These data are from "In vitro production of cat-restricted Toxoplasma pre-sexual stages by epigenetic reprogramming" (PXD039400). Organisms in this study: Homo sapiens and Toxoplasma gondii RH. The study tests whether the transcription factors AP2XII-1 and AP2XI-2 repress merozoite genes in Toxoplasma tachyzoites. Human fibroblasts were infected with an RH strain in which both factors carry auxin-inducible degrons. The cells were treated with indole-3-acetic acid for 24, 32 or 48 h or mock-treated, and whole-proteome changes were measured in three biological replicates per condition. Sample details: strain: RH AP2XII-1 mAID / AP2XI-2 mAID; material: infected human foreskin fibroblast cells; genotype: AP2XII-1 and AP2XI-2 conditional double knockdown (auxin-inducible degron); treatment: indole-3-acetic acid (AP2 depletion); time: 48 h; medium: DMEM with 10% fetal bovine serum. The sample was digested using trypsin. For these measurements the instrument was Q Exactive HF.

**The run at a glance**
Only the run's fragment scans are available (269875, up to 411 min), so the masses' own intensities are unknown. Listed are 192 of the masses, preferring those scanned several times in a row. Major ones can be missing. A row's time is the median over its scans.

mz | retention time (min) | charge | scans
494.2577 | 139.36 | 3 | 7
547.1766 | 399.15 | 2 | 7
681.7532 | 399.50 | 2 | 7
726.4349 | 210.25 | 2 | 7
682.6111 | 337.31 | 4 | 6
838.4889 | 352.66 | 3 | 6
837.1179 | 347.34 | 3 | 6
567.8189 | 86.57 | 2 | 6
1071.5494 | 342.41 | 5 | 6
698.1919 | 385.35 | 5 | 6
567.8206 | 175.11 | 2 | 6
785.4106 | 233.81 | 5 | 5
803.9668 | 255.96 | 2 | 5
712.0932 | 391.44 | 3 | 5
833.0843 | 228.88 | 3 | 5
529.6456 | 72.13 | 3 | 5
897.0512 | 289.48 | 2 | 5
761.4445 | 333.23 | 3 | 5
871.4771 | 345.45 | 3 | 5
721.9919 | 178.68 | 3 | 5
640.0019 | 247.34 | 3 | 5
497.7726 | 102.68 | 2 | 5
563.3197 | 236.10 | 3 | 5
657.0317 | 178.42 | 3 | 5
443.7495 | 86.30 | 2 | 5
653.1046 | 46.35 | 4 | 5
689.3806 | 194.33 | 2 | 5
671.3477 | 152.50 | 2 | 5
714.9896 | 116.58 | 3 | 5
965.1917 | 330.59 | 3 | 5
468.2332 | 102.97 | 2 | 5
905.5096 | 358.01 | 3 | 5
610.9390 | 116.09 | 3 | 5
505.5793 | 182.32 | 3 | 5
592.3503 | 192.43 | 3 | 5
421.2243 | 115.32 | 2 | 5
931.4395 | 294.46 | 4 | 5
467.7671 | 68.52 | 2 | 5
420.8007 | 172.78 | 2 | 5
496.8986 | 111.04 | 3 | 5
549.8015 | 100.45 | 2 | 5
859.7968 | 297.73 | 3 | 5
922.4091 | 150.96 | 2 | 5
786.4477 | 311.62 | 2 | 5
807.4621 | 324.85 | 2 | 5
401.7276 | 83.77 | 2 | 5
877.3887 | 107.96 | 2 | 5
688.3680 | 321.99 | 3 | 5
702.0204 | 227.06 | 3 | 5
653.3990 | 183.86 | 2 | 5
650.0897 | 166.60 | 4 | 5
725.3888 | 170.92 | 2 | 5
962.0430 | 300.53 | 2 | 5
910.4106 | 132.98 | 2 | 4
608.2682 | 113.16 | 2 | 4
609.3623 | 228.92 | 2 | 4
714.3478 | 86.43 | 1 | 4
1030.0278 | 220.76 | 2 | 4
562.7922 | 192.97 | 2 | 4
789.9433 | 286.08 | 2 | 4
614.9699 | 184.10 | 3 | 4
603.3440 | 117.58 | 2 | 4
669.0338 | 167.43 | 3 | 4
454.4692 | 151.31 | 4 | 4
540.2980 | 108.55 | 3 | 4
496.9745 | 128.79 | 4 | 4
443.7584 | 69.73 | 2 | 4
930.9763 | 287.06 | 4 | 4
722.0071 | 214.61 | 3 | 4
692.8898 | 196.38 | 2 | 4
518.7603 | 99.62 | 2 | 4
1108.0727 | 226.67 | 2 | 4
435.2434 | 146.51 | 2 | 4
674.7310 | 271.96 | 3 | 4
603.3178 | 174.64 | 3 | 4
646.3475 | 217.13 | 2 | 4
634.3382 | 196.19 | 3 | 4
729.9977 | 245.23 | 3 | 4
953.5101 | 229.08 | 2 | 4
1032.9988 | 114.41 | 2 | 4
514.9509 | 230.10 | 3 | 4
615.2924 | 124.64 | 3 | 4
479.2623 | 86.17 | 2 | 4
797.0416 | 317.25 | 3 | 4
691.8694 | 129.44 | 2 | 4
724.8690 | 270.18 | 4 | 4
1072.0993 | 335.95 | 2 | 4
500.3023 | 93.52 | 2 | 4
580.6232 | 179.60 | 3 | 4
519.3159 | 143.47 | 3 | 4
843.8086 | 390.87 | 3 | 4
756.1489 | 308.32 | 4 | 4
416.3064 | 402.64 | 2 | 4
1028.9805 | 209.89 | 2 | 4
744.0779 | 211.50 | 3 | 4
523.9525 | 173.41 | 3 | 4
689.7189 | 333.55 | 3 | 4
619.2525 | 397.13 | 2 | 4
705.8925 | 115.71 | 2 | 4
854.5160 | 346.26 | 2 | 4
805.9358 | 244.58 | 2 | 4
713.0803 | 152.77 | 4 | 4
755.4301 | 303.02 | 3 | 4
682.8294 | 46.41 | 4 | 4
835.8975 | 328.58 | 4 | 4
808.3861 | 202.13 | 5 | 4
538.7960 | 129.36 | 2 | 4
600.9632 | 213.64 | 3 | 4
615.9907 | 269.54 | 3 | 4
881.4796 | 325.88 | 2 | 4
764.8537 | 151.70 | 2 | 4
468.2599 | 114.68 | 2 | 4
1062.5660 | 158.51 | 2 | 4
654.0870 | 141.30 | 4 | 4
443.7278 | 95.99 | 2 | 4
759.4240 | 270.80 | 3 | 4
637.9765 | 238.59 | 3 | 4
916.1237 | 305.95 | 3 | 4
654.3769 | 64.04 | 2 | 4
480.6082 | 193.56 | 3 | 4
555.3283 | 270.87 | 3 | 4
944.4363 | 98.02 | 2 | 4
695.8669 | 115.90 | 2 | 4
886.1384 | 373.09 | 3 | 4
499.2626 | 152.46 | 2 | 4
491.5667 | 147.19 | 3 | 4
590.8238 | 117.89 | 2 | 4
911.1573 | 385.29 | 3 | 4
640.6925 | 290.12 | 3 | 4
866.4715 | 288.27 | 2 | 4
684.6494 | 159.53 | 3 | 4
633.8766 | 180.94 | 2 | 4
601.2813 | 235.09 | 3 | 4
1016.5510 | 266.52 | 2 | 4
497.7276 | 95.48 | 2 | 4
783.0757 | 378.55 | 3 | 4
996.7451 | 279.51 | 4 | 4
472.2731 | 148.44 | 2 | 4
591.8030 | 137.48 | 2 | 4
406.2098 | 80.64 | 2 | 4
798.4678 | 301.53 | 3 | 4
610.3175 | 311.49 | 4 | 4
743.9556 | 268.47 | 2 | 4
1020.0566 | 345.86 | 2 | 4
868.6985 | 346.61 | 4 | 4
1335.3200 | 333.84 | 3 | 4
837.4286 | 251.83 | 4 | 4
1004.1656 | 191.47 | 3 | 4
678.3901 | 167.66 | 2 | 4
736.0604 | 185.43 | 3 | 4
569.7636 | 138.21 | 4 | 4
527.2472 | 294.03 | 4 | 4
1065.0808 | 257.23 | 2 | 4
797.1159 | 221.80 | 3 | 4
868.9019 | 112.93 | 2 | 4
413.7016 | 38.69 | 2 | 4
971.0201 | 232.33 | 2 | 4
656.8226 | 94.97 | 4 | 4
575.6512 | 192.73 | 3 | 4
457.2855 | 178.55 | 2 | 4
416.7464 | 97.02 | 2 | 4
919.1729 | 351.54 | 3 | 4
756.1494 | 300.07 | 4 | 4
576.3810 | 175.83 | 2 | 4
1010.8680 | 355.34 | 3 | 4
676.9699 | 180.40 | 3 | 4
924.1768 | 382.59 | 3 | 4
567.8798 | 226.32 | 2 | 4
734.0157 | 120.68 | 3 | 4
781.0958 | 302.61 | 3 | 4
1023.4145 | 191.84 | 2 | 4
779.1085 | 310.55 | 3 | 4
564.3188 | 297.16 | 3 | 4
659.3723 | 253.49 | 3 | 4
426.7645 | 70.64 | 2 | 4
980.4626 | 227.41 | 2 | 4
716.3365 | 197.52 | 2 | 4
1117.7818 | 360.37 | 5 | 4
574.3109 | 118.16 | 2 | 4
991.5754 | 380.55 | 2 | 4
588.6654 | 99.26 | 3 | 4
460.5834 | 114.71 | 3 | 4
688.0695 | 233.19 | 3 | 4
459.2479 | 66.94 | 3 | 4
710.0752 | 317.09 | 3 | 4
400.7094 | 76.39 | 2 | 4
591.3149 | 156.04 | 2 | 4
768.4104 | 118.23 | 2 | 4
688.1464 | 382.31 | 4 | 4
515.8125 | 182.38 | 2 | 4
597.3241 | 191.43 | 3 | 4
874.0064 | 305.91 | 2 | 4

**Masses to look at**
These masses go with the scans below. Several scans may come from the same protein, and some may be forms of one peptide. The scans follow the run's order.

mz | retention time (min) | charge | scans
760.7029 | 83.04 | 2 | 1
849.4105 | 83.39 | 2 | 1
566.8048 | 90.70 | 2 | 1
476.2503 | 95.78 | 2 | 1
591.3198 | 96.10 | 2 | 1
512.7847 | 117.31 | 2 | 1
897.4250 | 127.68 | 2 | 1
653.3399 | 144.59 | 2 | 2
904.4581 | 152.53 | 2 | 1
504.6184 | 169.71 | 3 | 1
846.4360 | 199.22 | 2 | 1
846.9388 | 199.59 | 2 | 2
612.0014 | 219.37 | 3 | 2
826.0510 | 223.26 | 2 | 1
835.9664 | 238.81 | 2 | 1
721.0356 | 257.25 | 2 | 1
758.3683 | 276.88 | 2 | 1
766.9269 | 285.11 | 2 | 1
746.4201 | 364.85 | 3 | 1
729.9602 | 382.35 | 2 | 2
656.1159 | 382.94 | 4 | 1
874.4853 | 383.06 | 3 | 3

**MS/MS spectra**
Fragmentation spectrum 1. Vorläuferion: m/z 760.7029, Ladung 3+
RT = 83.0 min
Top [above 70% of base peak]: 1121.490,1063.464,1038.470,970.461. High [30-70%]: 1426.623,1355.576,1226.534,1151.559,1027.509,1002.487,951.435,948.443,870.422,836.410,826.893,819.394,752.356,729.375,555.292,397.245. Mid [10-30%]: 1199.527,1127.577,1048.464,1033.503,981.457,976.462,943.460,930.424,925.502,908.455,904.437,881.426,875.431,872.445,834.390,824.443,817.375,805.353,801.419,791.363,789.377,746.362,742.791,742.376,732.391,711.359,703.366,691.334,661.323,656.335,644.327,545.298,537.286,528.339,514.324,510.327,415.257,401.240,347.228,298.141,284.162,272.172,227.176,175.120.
Matches:
1. NSQYHWNSTVHTLTYNVSK via the M+1 peak (weak)
Source protein: Serine/threonine protein phosphatase 2A regulatory subunit (TGVEG_246510, B6KGR6, Toxoplasma gondii), if the peptide is right
Peak identities:
y6: 711.36
y7: 824.44
y8: 925.50
y13^2+: 732.39
y8-17: 908.46
b10-18: 1199.53

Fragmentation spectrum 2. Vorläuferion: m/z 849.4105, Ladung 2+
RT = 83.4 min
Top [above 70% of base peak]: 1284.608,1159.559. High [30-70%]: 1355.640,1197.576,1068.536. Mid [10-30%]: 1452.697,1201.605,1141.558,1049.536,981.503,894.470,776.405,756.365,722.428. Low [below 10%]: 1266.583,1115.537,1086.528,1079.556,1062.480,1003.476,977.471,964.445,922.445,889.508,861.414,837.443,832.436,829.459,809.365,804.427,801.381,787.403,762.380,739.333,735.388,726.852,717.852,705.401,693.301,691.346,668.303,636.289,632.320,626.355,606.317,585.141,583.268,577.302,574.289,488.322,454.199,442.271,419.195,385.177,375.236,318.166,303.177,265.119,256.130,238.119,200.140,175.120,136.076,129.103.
Matches:
1. ASSPASESSGDSFLLSR (strong)
Source protein: ATPase, AAA family domain-containing protein (BN1205_024870, A0A0F7UXP4, Toxoplasma gondii)
Peak identities:
y1: 175.12
y3: 375.24
y4: 488.32
y6: 722.43
y7: 837.44
y8: 894.47
y9: 981.50
y10: 1068.54
y11: 1197.58
y12: 1284.61
y13: 1355.64
y14: 1452.70
y14^2+: 726.85
y6-17: 705.40
y14-18^2+: 717.85
int SPA-18: 238.12
int SPA: 256.13

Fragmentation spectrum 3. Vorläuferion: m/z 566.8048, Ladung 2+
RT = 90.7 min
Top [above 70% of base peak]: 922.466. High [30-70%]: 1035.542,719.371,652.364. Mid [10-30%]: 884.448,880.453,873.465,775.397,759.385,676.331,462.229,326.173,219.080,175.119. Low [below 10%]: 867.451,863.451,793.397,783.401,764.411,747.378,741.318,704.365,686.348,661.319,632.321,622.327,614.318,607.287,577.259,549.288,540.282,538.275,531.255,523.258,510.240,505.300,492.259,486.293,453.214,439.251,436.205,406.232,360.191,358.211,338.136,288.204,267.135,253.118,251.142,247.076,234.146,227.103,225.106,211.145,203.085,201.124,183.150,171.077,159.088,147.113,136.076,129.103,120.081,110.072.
Matches:
1. PLFVVDEGTR (strong)
Peak identities:
y1: 175.12
y4: 462.23
y5: 577.26
y6: 676.33
y7: 775.40
y8: 922.47
y9: 1035.54
b2: 211.15
b3: 358.21
a2: 183.15
immonium F: 120.08

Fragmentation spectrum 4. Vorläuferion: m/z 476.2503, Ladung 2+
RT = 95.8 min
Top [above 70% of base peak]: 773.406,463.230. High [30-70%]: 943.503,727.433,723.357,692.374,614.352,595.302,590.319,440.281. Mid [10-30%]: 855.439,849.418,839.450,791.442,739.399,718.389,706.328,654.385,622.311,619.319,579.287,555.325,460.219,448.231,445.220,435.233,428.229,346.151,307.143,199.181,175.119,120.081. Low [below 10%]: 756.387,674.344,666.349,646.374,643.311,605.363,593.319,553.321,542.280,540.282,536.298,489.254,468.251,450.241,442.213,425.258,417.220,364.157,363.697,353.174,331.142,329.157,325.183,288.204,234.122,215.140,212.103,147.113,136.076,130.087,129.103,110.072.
Matches: no peptide assigned

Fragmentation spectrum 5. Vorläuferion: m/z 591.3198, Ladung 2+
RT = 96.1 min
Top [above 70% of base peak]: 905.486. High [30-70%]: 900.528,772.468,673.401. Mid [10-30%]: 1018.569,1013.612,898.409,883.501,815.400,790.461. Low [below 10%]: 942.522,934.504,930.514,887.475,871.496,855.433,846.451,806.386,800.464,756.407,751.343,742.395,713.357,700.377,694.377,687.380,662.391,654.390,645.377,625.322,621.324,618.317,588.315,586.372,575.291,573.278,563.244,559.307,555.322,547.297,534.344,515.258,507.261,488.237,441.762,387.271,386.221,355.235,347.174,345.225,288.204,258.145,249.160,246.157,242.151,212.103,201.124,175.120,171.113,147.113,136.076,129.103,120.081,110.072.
Matches:
1. YIDQQFVLR (very strong)
Source protein: Serine/threonine protein phosphatase 2A regulatory subunit (TGVEG_246510, B6KGR6, Toxoplasma gondii)
Peak identities:
y1: 175.12
y2: 288.20
y3: 387.27
y4: 534.34
y5: 662.39
y6: 790.46
y7: 905.49
y8: 1018.57
y5-17: 645.38
y7-18: 887.48
a2: 249.16
immonium F: 120.08
immonium Y: 136.08

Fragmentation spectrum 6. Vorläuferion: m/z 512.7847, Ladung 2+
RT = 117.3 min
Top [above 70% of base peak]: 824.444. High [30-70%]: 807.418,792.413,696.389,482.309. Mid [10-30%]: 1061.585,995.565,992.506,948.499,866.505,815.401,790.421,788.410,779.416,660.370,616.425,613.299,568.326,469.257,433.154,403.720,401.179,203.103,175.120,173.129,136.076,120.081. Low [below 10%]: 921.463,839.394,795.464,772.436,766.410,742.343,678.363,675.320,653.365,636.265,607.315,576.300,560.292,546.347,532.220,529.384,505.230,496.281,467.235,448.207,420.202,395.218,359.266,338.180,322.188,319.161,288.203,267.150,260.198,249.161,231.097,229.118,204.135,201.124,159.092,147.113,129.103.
Matches:
1. SIQQVFFR (very strong)
Source protein: Serine/threonine protein phosphatase 2A regulatory subunit (TGVEG_246510, B6KGR6, Toxoplasma gondii)
Peak identities:
y1: 175.12
y2: 322.19
y3: 469.26
y4: 568.33
y5: 696.39
y6: 824.44
b2: 201.12
y6-17: 807.42
a2: 173.13
immonium F: 120.08
Probable second peptide in the scan: LYSILGTTLKDEGK (3+, m/z 513.29): y1 147.11, y2 204.14, y4 448.21, y5 576.30, y9 948.50, y10 1061.59

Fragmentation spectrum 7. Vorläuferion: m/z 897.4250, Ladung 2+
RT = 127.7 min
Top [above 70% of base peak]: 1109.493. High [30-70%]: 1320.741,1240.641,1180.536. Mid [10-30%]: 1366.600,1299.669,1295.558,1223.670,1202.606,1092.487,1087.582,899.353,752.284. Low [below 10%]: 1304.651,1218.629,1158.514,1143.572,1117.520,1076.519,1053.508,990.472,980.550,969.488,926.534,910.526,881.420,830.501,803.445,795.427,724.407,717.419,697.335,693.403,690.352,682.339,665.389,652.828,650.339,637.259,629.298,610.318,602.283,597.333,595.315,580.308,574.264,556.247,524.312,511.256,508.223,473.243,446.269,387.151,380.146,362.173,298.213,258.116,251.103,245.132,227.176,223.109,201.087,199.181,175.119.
Matches:
1. LLAEADAPLFDEC(cam)SNK via the M+1 peak (very strong)
Source protein: Serine/threonine protein phosphatase 2A regulatory subunit (TGVEG_246510, B6KGR6, Toxoplasma gondii)
Peak identities:
y4: 508.22
y5: 637.26
y6: 752.28
y7: 899.35
y9: 1109.49
y10: 1180.54
y11: 1295.56
y12: 1366.60
b2: 227.18
b3: 298.21
y9-17: 1092.49
b6-18: 595.32
a2: 199.18
int AE: 201.09
int AEAD: 387.15
int PLFD: 473.24
int PLFDE: 602.28

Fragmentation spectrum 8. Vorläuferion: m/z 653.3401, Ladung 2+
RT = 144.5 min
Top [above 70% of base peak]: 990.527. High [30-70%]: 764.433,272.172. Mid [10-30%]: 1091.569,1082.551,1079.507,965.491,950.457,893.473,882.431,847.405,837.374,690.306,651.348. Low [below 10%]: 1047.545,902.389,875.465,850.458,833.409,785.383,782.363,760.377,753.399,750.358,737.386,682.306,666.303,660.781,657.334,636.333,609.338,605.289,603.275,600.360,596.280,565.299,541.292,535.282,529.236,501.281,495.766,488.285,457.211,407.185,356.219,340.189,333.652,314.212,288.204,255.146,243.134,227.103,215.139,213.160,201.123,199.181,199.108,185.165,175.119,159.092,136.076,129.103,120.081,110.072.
Matches:
1. LLELFSSEDPR (very strong)
Source protein: Serine/threonine protein phosphatase 2A regulatory subunit (TGVEG_246510, B6KGR6, Toxoplasma gondii)
Peak identities:
y1: 175.12
y2: 272.17
y5: 603.28
y6: 690.31
y7: 837.37
y8: 950.46
y9: 1079.51
b3: 356.22
y2-17: 255.15
a2: 199.18
immonium F: 120.08
Probable second peptide in the scan: VLTPELYAELR (2+, m/z 652.37): b2 213.16, y2 288.20, y4 488.29, y5 651.35, y6 764.43, y7 893.47, y8 990.53, y9 1091.57

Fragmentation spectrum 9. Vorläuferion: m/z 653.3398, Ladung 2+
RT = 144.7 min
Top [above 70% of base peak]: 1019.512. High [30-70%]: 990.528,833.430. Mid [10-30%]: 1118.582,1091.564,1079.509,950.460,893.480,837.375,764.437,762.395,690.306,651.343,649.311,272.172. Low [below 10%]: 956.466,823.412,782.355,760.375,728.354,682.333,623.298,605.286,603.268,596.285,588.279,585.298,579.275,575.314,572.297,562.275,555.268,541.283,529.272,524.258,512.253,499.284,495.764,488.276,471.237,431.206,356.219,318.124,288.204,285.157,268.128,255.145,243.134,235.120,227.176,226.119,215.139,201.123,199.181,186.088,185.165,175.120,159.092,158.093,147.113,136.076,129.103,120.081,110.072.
The same precursor as scan 8 and at about the same time. Shared peaks include that scan's b3, y1, y2, y6, y7, y8 and y9.
Matches:
1. LLELFSSEDPR (very strong)
Source protein: Serine/threonine protein phosphatase 2A regulatory subunit (TGVEG_246510, B6KGR6, Toxoplasma gondii)
Peak identities:
y1: 175.12
y2: 272.17
y6: 690.31
y7: 837.38
y8: 950.46
y9: 1079.51
b2: 227.18
b3: 356.22
y1-17: 158.09
y2-17: 255.15
y10-17^2+: 588.28
a2: 199.18
immonium F: 120.08
Probable second peptide in the scan: VLTPELYAELR (2+, m/z 652.37): y2 288.20, y5 651.34, y6 764.44, y7 893.48, y8 990.53

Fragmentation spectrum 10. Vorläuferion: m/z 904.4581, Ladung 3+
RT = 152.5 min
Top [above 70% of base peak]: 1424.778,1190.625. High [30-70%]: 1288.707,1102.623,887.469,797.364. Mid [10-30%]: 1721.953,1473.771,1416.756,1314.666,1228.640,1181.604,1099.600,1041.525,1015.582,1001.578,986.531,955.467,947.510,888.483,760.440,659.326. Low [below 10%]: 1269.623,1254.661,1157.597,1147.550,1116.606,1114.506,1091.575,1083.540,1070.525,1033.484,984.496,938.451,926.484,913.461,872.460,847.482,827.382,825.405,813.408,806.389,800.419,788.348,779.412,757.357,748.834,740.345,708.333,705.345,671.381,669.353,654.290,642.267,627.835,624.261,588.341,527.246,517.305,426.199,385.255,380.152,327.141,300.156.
Matches: none found

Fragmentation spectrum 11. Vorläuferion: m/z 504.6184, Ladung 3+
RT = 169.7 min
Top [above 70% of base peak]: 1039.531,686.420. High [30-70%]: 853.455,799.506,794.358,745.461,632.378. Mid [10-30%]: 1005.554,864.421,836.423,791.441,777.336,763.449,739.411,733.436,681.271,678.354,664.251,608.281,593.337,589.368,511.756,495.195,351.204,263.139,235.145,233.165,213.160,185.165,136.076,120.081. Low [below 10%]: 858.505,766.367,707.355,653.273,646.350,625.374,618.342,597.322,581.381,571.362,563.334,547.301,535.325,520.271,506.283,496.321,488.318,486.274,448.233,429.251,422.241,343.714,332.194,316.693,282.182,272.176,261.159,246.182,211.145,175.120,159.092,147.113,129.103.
Matches:
1. VLFLWNNEHIVK (very strong)
Source protein: Serine/threonine protein phosphatase 2A regulatory subunit (TGVEG_246510, B6KGR6, Toxoplasma gondii)
Peak identities:
y1: 147.11
y2: 246.18
y4: 496.32
y5: 625.37
y6: 739.41
y7: 853.46
y8: 1039.53
y8^2+: 520.27
b2: 213.16
y1-18: 129.10
y7-17: 836.42
y8-17^2+: 511.76
a2: 185.17
int NNEH: 495.20
immonium F: 120.08
immonium W: 159.09

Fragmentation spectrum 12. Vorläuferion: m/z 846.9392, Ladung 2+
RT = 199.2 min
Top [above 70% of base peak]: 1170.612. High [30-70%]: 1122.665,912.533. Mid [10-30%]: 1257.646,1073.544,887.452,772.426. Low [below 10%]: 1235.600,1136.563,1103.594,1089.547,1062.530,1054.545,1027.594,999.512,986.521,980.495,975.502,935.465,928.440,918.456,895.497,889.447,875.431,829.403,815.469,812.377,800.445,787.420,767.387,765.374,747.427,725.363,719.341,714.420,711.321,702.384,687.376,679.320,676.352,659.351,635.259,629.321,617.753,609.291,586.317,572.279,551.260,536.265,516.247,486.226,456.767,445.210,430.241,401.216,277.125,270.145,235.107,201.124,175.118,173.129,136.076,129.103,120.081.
Matches:
1. SLSFSPSVDLNALADR via the M+1 peak (very strong)
Source protein: ATPase, AAA family domain-containing protein (BN1205_024870, A0A0F7UXP4, Toxoplasma gondii)
Peak identities:
y1: 175.12
y6: 659.35
y7: 772.43
y8: 887.45
y9: 986.52
y10: 1073.54
y11: 1170.61
y12: 1257.65
y12^2+: 629.32
b2: 201.12
b3-18: 270.15
a2: 173.13
int SF: 235.11
immonium F: 120.08

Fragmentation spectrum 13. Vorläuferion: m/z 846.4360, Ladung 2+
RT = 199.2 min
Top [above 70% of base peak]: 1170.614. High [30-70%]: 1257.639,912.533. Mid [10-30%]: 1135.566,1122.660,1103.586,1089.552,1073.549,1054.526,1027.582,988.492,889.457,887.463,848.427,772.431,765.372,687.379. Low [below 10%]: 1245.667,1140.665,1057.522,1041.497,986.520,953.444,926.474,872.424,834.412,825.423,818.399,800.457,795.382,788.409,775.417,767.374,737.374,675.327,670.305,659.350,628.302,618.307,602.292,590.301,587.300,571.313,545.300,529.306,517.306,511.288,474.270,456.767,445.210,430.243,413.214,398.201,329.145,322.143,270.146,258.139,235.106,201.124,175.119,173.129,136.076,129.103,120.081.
Matches:
1. SLSFSPSVDLNALADR (very strong)
Source protein: ATPase, AAA family domain-containing protein (BN1205_024870, A0A0F7UXP4, Toxoplasma gondii)
Peak identities:
y1: 175.12
y4: 474.27
y5: 545.30
y6: 659.35
y7: 772.43
y8: 887.46
y9: 986.52
y10: 1073.55
y11: 1170.61
y12: 1257.64
b2: 201.12
y14-18^2+: 737.37
b3-18: 270.15
a2: 173.13
int SF: 235.11
int SFS: 322.14
immonium F: 120.08

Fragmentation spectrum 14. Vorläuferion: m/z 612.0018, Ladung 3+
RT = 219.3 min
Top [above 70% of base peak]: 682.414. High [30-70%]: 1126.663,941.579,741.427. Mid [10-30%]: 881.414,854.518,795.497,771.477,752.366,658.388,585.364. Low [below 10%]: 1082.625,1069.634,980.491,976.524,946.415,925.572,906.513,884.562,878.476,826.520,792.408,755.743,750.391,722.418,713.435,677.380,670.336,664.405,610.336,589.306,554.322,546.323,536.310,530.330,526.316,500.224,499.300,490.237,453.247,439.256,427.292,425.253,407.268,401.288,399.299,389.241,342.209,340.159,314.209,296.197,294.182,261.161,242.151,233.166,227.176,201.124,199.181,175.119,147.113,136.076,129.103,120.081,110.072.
Matches:
1. RQTLLEIVEYVNNSR (very strong)
Source protein: Serine/threonine protein phosphatase 2A regulatory subunit (TGVEG_246510, B6KGR6, Toxoplasma gondii)
Peak identities:
y1: 175.12
y4: 490.24
y5: 589.31
y6: 752.37
y7: 881.41
y8: 980.49
b4: 499.30
b6: 741.43
b7: 854.52
b9: 1082.63
a6: 713.44
a7: 826.52
immonium Y: 136.08

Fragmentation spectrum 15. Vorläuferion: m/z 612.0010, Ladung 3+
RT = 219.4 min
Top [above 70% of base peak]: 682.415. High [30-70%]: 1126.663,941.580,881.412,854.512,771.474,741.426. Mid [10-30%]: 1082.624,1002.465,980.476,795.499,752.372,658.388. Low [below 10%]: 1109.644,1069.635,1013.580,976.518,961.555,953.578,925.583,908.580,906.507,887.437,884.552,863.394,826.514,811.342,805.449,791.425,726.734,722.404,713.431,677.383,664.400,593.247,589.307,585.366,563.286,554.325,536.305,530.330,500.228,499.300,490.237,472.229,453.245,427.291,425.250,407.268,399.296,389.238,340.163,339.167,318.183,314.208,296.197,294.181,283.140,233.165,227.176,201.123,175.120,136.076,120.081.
Same precursor as scan 14 and at about the same time. The peaks in common include that scan's b7, b9, y1, y4, y5, y6, y7 and y8.
Matches:
1. RQTLLEIVEYVNNSR (very strong)
Source protein: Serine/threonine protein phosphatase 2A regulatory subunit (TGVEG_246510, B6KGR6, Toxoplasma gondii)
Peak identities:
y1: 175.12
y4: 490.24
y5: 589.31
y6: 752.37
y7: 881.41
y8: 980.48
b4: 499.30
b6: 741.43
b7: 854.51
b8: 953.58
b9: 1082.62
y4-18: 472.23
a6: 713.43
a7: 826.51
a8: 925.58
immonium Y: 136.08

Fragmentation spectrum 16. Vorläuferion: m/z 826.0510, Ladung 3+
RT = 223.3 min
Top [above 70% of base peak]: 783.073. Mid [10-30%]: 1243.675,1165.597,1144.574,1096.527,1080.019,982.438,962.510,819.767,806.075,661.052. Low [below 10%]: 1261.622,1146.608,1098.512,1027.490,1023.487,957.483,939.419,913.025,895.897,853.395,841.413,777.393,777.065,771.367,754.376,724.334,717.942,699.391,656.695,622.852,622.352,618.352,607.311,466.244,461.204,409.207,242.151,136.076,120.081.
Matches:
1. TDSATSLHDTSPSFWSFPTFDK via the M+2 peak (weak)
Source protein: ATPase, AAA family domain-containing protein (BN1205_024870, A0A0F7UXP4, Toxoplasma gondii), if the peptide is right
Peak identities:
y3: 409.21
y5: 607.31
y6: 754.38
y7: 841.41
y8: 1027.49
b14^2+: 724.33
immonium F: 120.08

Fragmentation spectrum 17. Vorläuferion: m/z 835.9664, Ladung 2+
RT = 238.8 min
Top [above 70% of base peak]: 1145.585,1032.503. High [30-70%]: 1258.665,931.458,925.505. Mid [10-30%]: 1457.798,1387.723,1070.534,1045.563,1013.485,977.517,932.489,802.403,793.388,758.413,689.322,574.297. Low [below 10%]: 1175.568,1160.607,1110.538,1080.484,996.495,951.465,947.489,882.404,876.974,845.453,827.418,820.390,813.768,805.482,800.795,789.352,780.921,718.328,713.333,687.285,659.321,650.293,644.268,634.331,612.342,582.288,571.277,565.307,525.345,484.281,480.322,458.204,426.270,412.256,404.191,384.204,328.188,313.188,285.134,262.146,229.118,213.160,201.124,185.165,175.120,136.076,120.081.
Matches:
1. VIAQLLTELDGINDR via the M+1 peak (very strong)
Source protein: ATPase, AAA family domain-containing protein (BN1205_024870, A0A0F7UXP4, Toxoplasma gondii)
Peak identities:
y1: 175.12
y3: 404.19
y5: 574.30
y6: 689.32
y7: 802.40
y8: 931.46
y9: 1032.50
y10: 1145.59
y11: 1258.67
b2: 213.16
b4: 412.26
b5: 525.35
a2: 185.17
int LD-28: 201.12
int LD: 229.12
int IAQ: 313.19
int IAQL: 426.27

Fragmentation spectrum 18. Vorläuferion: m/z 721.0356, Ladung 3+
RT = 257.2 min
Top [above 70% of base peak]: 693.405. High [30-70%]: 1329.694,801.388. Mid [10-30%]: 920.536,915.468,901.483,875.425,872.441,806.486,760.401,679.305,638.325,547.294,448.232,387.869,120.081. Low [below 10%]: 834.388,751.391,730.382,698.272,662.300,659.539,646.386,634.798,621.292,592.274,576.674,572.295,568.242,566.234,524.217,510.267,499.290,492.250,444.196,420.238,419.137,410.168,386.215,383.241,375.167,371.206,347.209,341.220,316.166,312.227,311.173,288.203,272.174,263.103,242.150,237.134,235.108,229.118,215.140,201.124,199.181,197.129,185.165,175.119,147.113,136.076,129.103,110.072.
Matches:
1. LLAC(cam)TC(cam)IFDFNLPNVHVK (strong)
Source protein: Serine/threonine protein phosphatase 2A regulatory subunit (TGVEG_246510, B6KGR6, Toxoplasma gondii)
Peak identities:
y1: 147.11
y3: 383.24
y6: 693.41
y6^2+: 347.21
y7: 806.49
y8: 920.54
y11: 1329.69
y1-18: 129.10
a2: 199.18
int PNV: 311.17
int PNVH: 448.23
int FDFN: 524.22
immonium H: 110.07
immonium F: 120.08

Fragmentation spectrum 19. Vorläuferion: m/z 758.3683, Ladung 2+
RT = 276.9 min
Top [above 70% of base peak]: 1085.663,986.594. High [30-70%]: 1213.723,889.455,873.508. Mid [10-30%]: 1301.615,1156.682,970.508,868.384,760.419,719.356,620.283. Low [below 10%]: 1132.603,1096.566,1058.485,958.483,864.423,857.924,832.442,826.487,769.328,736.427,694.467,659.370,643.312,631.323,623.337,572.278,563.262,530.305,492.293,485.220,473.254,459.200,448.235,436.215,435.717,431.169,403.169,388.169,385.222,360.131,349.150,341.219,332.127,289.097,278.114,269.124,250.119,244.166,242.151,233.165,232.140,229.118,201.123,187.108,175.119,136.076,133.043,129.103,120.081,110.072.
Matches:
1. DVDTDSFLMFLGR (strong)
Source protein: ATPase, AAA family domain-containing protein (BN1205_024870, A0A0F7UXP4, Toxoplasma gondii)
Peak identities:
y1: 175.12
y2: 232.14
y4: 492.29
y5: 623.34
y6: 736.43
y8: 970.51
y11: 1301.62
b4: 431.17
a2: 187.11
immonium F: 120.08
Probable second peptide in the scan: NYAEYQVC(cam)LAAVGLVGDLC(cam)R (3+, m/z 757.70): b2 278.11, b3 349.15, y3 448.24, y4 563.26, y5 620.28, b7 868.38, y8 889.46

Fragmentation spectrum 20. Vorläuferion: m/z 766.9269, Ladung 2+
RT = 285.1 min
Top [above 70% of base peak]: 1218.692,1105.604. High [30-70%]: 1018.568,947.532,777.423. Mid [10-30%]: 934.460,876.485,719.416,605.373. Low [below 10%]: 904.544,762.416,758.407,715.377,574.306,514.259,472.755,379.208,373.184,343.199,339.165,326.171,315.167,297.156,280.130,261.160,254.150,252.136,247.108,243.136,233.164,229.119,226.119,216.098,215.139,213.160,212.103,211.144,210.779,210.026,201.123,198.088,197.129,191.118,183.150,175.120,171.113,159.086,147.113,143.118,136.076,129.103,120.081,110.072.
Matches:
1. QSVLSAAVGDIIFGR (very strong)
Source protein: COP9 signalosome complex subunit 5 (BN1205_092900, A0A125YNC6, Toxoplasma gondii)
Peak identities:
y1: 175.12
y3: 379.21
y5: 605.37
y7: 777.42
y8: 876.49
y9: 947.53
y10: 1018.57
y11: 1105.60
y12: 1218.69
b2: 216.10
b3: 315.17
b2-18: 198.09
b3-18: 297.16
precursor-17^2+: 758.41
int AV-28: 143.12
int AV: 171.11
int LS: 201.12
int VL: 213.16
int DI: 229.12
int IF-28: 233.16
int IF: 261.16
int LSAA: 343.20
immonium F: 120.08

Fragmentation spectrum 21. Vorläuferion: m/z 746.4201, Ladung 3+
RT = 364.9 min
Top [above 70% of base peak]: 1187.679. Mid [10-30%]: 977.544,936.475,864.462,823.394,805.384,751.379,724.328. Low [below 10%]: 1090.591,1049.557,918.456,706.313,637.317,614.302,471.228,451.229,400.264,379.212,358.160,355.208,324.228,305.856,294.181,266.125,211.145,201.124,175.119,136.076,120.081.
Matches:
1. HQIEESVLLPLLLNSVFER via the M+1 peak (very strong)
Source protein: ATPase, AAA family domain-containing protein (BN1205_024870, A0A0F7UXP4, Toxoplasma gondii)
Peak identities:
y1: 175.12
y3: 451.23
y6: 751.38
y7: 864.46
y8: 977.54
y10: 1187.68
b2: 266.13
b3: 379.21
b6: 724.33
b7: 823.39
b8: 936.48
b9: 1049.56
b6-18: 706.31
b7-18: 805.38
b8-18: 918.46
int LP: 211.15
int LLP: 324.23
immonium F: 120.08

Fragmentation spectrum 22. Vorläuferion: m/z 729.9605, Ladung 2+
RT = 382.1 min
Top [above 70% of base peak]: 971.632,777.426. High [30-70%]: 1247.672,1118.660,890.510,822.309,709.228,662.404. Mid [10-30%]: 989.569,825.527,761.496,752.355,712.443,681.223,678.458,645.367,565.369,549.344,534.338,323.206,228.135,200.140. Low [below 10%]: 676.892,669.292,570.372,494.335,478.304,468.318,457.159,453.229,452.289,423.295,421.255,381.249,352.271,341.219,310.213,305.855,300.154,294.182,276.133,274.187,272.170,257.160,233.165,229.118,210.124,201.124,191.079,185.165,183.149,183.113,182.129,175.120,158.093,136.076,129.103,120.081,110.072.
Matches:
1. QVIFPIVIAALFK (very strong)
Source protein: Serine/threonine protein phosphatase 2A regulatory subunit (TGVEG_246510, B6KGR6, Toxoplasma gondii)
Peak identities:
y2: 294.18
y4: 478.30
y5: 549.34
y7: 761.50
y7^2+: 381.25
y9: 971.63
b2: 228.14
b3: 341.22
y1-18: 129.10
b2-18: 210.12
b3-18: 323.21
a2: 200.14
int PIV: 310.21
int PIVI: 423.30
int PIVIA: 494.34
int PIVIAA: 565.37
immonium F: 120.08

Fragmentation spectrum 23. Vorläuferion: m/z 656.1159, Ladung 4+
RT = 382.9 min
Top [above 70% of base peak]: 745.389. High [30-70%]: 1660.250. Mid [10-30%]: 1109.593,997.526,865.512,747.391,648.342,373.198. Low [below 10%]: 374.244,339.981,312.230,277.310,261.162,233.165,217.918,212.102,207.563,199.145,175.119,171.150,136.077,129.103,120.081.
Matches:
1. VVLFLNELEHILLNTQPPEFQK (weak)
Source protein: Serine/threonine protein phosphatase 2A regulatory subunit (TGVEG_246510, B6KGR6, Toxoplasma gondii), if the peptide is right
Peak identities:
y5: 648.34
y6: 745.39
y6^2+: 373.20
b2: 199.15
b3: 312.23
y1-18: 129.10
a2: 171.15
int LF-28: 233.17
int LF: 261.16
int LFL: 374.24
immonium F: 120.08

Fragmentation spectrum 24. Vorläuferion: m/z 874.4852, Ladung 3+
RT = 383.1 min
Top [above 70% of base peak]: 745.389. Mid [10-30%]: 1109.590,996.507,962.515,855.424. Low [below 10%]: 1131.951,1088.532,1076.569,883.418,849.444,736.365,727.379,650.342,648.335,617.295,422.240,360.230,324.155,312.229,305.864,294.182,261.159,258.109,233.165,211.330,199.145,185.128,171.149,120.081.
Matches:
1. VVLFLNELEHILLNTQPPEFQK (strong)
Source protein: Serine/threonine protein phosphatase 2A regulatory subunit (TGVEG_246510, B6KGR6, Toxoplasma gondii)
Peak identities:
y3: 422.24
y5: 648.34
y6: 745.39
y9: 1088.53
b2: 199.15
b3: 312.23
y6-18: 727.38
a2: 171.15
int LF-28: 233.17
int LF: 261.16
int PPE: 324.16
int VLF: 360.23
immonium F: 120.08

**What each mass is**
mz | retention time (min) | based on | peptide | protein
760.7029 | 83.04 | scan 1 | NSQYHWNSTVHTLTYNVSK via the M+1 peak (uncertain) | Serine/threonine protein phosphatase 2A regulatory subunit (B6KGR6), if the peptide is right
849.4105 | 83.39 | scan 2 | ASSPASESSGDSFLLSR | ATPase, AAA family domain-containing protein (A0A0F7UXP4)
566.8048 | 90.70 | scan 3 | PLFVVDEGTR | -
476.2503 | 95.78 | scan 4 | unlabelled | -
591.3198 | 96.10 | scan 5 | YIDQQFVLR | Serine/threonine protein phosphatase 2A regulatory subunit (B6KGR6)
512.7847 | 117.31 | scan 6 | SIQQVFFR | Serine/threonine protein phosphatase 2A regulatory subunit (B6KGR6)
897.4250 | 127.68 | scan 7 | LLAEADAPLFDEC(cam)SNK via the M+1 peak | Serine/threonine protein phosphatase 2A regulatory subunit (B6KGR6)
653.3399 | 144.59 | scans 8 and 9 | LLELFSSEDPR | Serine/threonine protein phosphatase 2A regulatory subunit (B6KGR6)
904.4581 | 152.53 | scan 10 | unlabelled | -
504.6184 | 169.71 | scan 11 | VLFLWNNEHIVK | Serine/threonine protein phosphatase 2A regulatory subunit (B6KGR6)
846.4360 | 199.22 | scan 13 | SLSFSPSVDLNALADR | ATPase, AAA family domain-containing protein (A0A0F7UXP4)
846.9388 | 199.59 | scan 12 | SLSFSPSVDLNALADR via the M+1 peak | ATPase, AAA family domain-containing protein (A0A0F7UXP4)
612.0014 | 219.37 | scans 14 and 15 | RQTLLEIVEYVNNSR | Serine/threonine protein phosphatase 2A regulatory subunit (B6KGR6)
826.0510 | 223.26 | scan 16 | TDSATSLHDTSPSFWSFPTFDK via the M+2 peak (uncertain) | ATPase, AAA family domain-containing protein (A0A0F7UXP4), if the peptide is right
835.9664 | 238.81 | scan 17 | VIAQLLTELDGINDR via the M+1 peak | ATPase, AAA family domain-containing protein (A0A0F7UXP4)
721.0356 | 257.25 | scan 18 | LLAC(cam)TC(cam)IFDFNLPNVHVK | Serine/threonine protein phosphatase 2A regulatory subunit (B6KGR6)
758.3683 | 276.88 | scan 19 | DVDTDSFLMFLGR | ATPase, AAA family domain-containing protein (A0A0F7UXP4)
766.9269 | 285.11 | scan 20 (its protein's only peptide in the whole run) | QSVLSAAVGDIIFGR | COP9 signalosome complex subunit 5 (A0A125YNC6) (rests on one peptide)
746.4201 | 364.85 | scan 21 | HQIEESVLLPLLLNSVFER via the M+1 peak | ATPase, AAA family domain-containing protein (A0A0F7UXP4)
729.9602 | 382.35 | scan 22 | QVIFPIVIAALFK | Serine/threonine protein phosphatase 2A regulatory subunit (B6KGR6)
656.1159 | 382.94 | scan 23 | VVLFLNELEHILLNTQPPEFQK (uncertain) | Serine/threonine protein phosphatase 2A regulatory subunit (B6KGR6), if the peptide is right
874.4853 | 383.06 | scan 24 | VVLFLNELEHILLNTQPPEFQK | Serine/threonine protein phosphatase 2A regulatory subunit (B6KGR6)

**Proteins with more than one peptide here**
- Scans 2, 12, 13, 17, 19 and 21: 5 peptides of ATPase, AAA family domain-containing protein (BN1205_024870, A0A0F7UXP4, Toxoplasma gondii). These scans cover residues 37-49, 389-407, 694-709, 888-904 and 1070-1084 of its 1326 residues. Scan 16 may belong here too.
- Scans 5, 6, 7, 8, 9, 11, 14, 15, 18, 22 and 24: 9 peptides of Serine/threonine protein phosphatase 2A regulatory subunit (TGVEG_246510, B6KGR6, Toxoplasma gondii). These scans cover residues 168-185, 191-205, 279-298, 324-331, 422-443, 467-478, 485-497 and 517-532 of its 578 residues. Scans 1 and 23 may belong here too.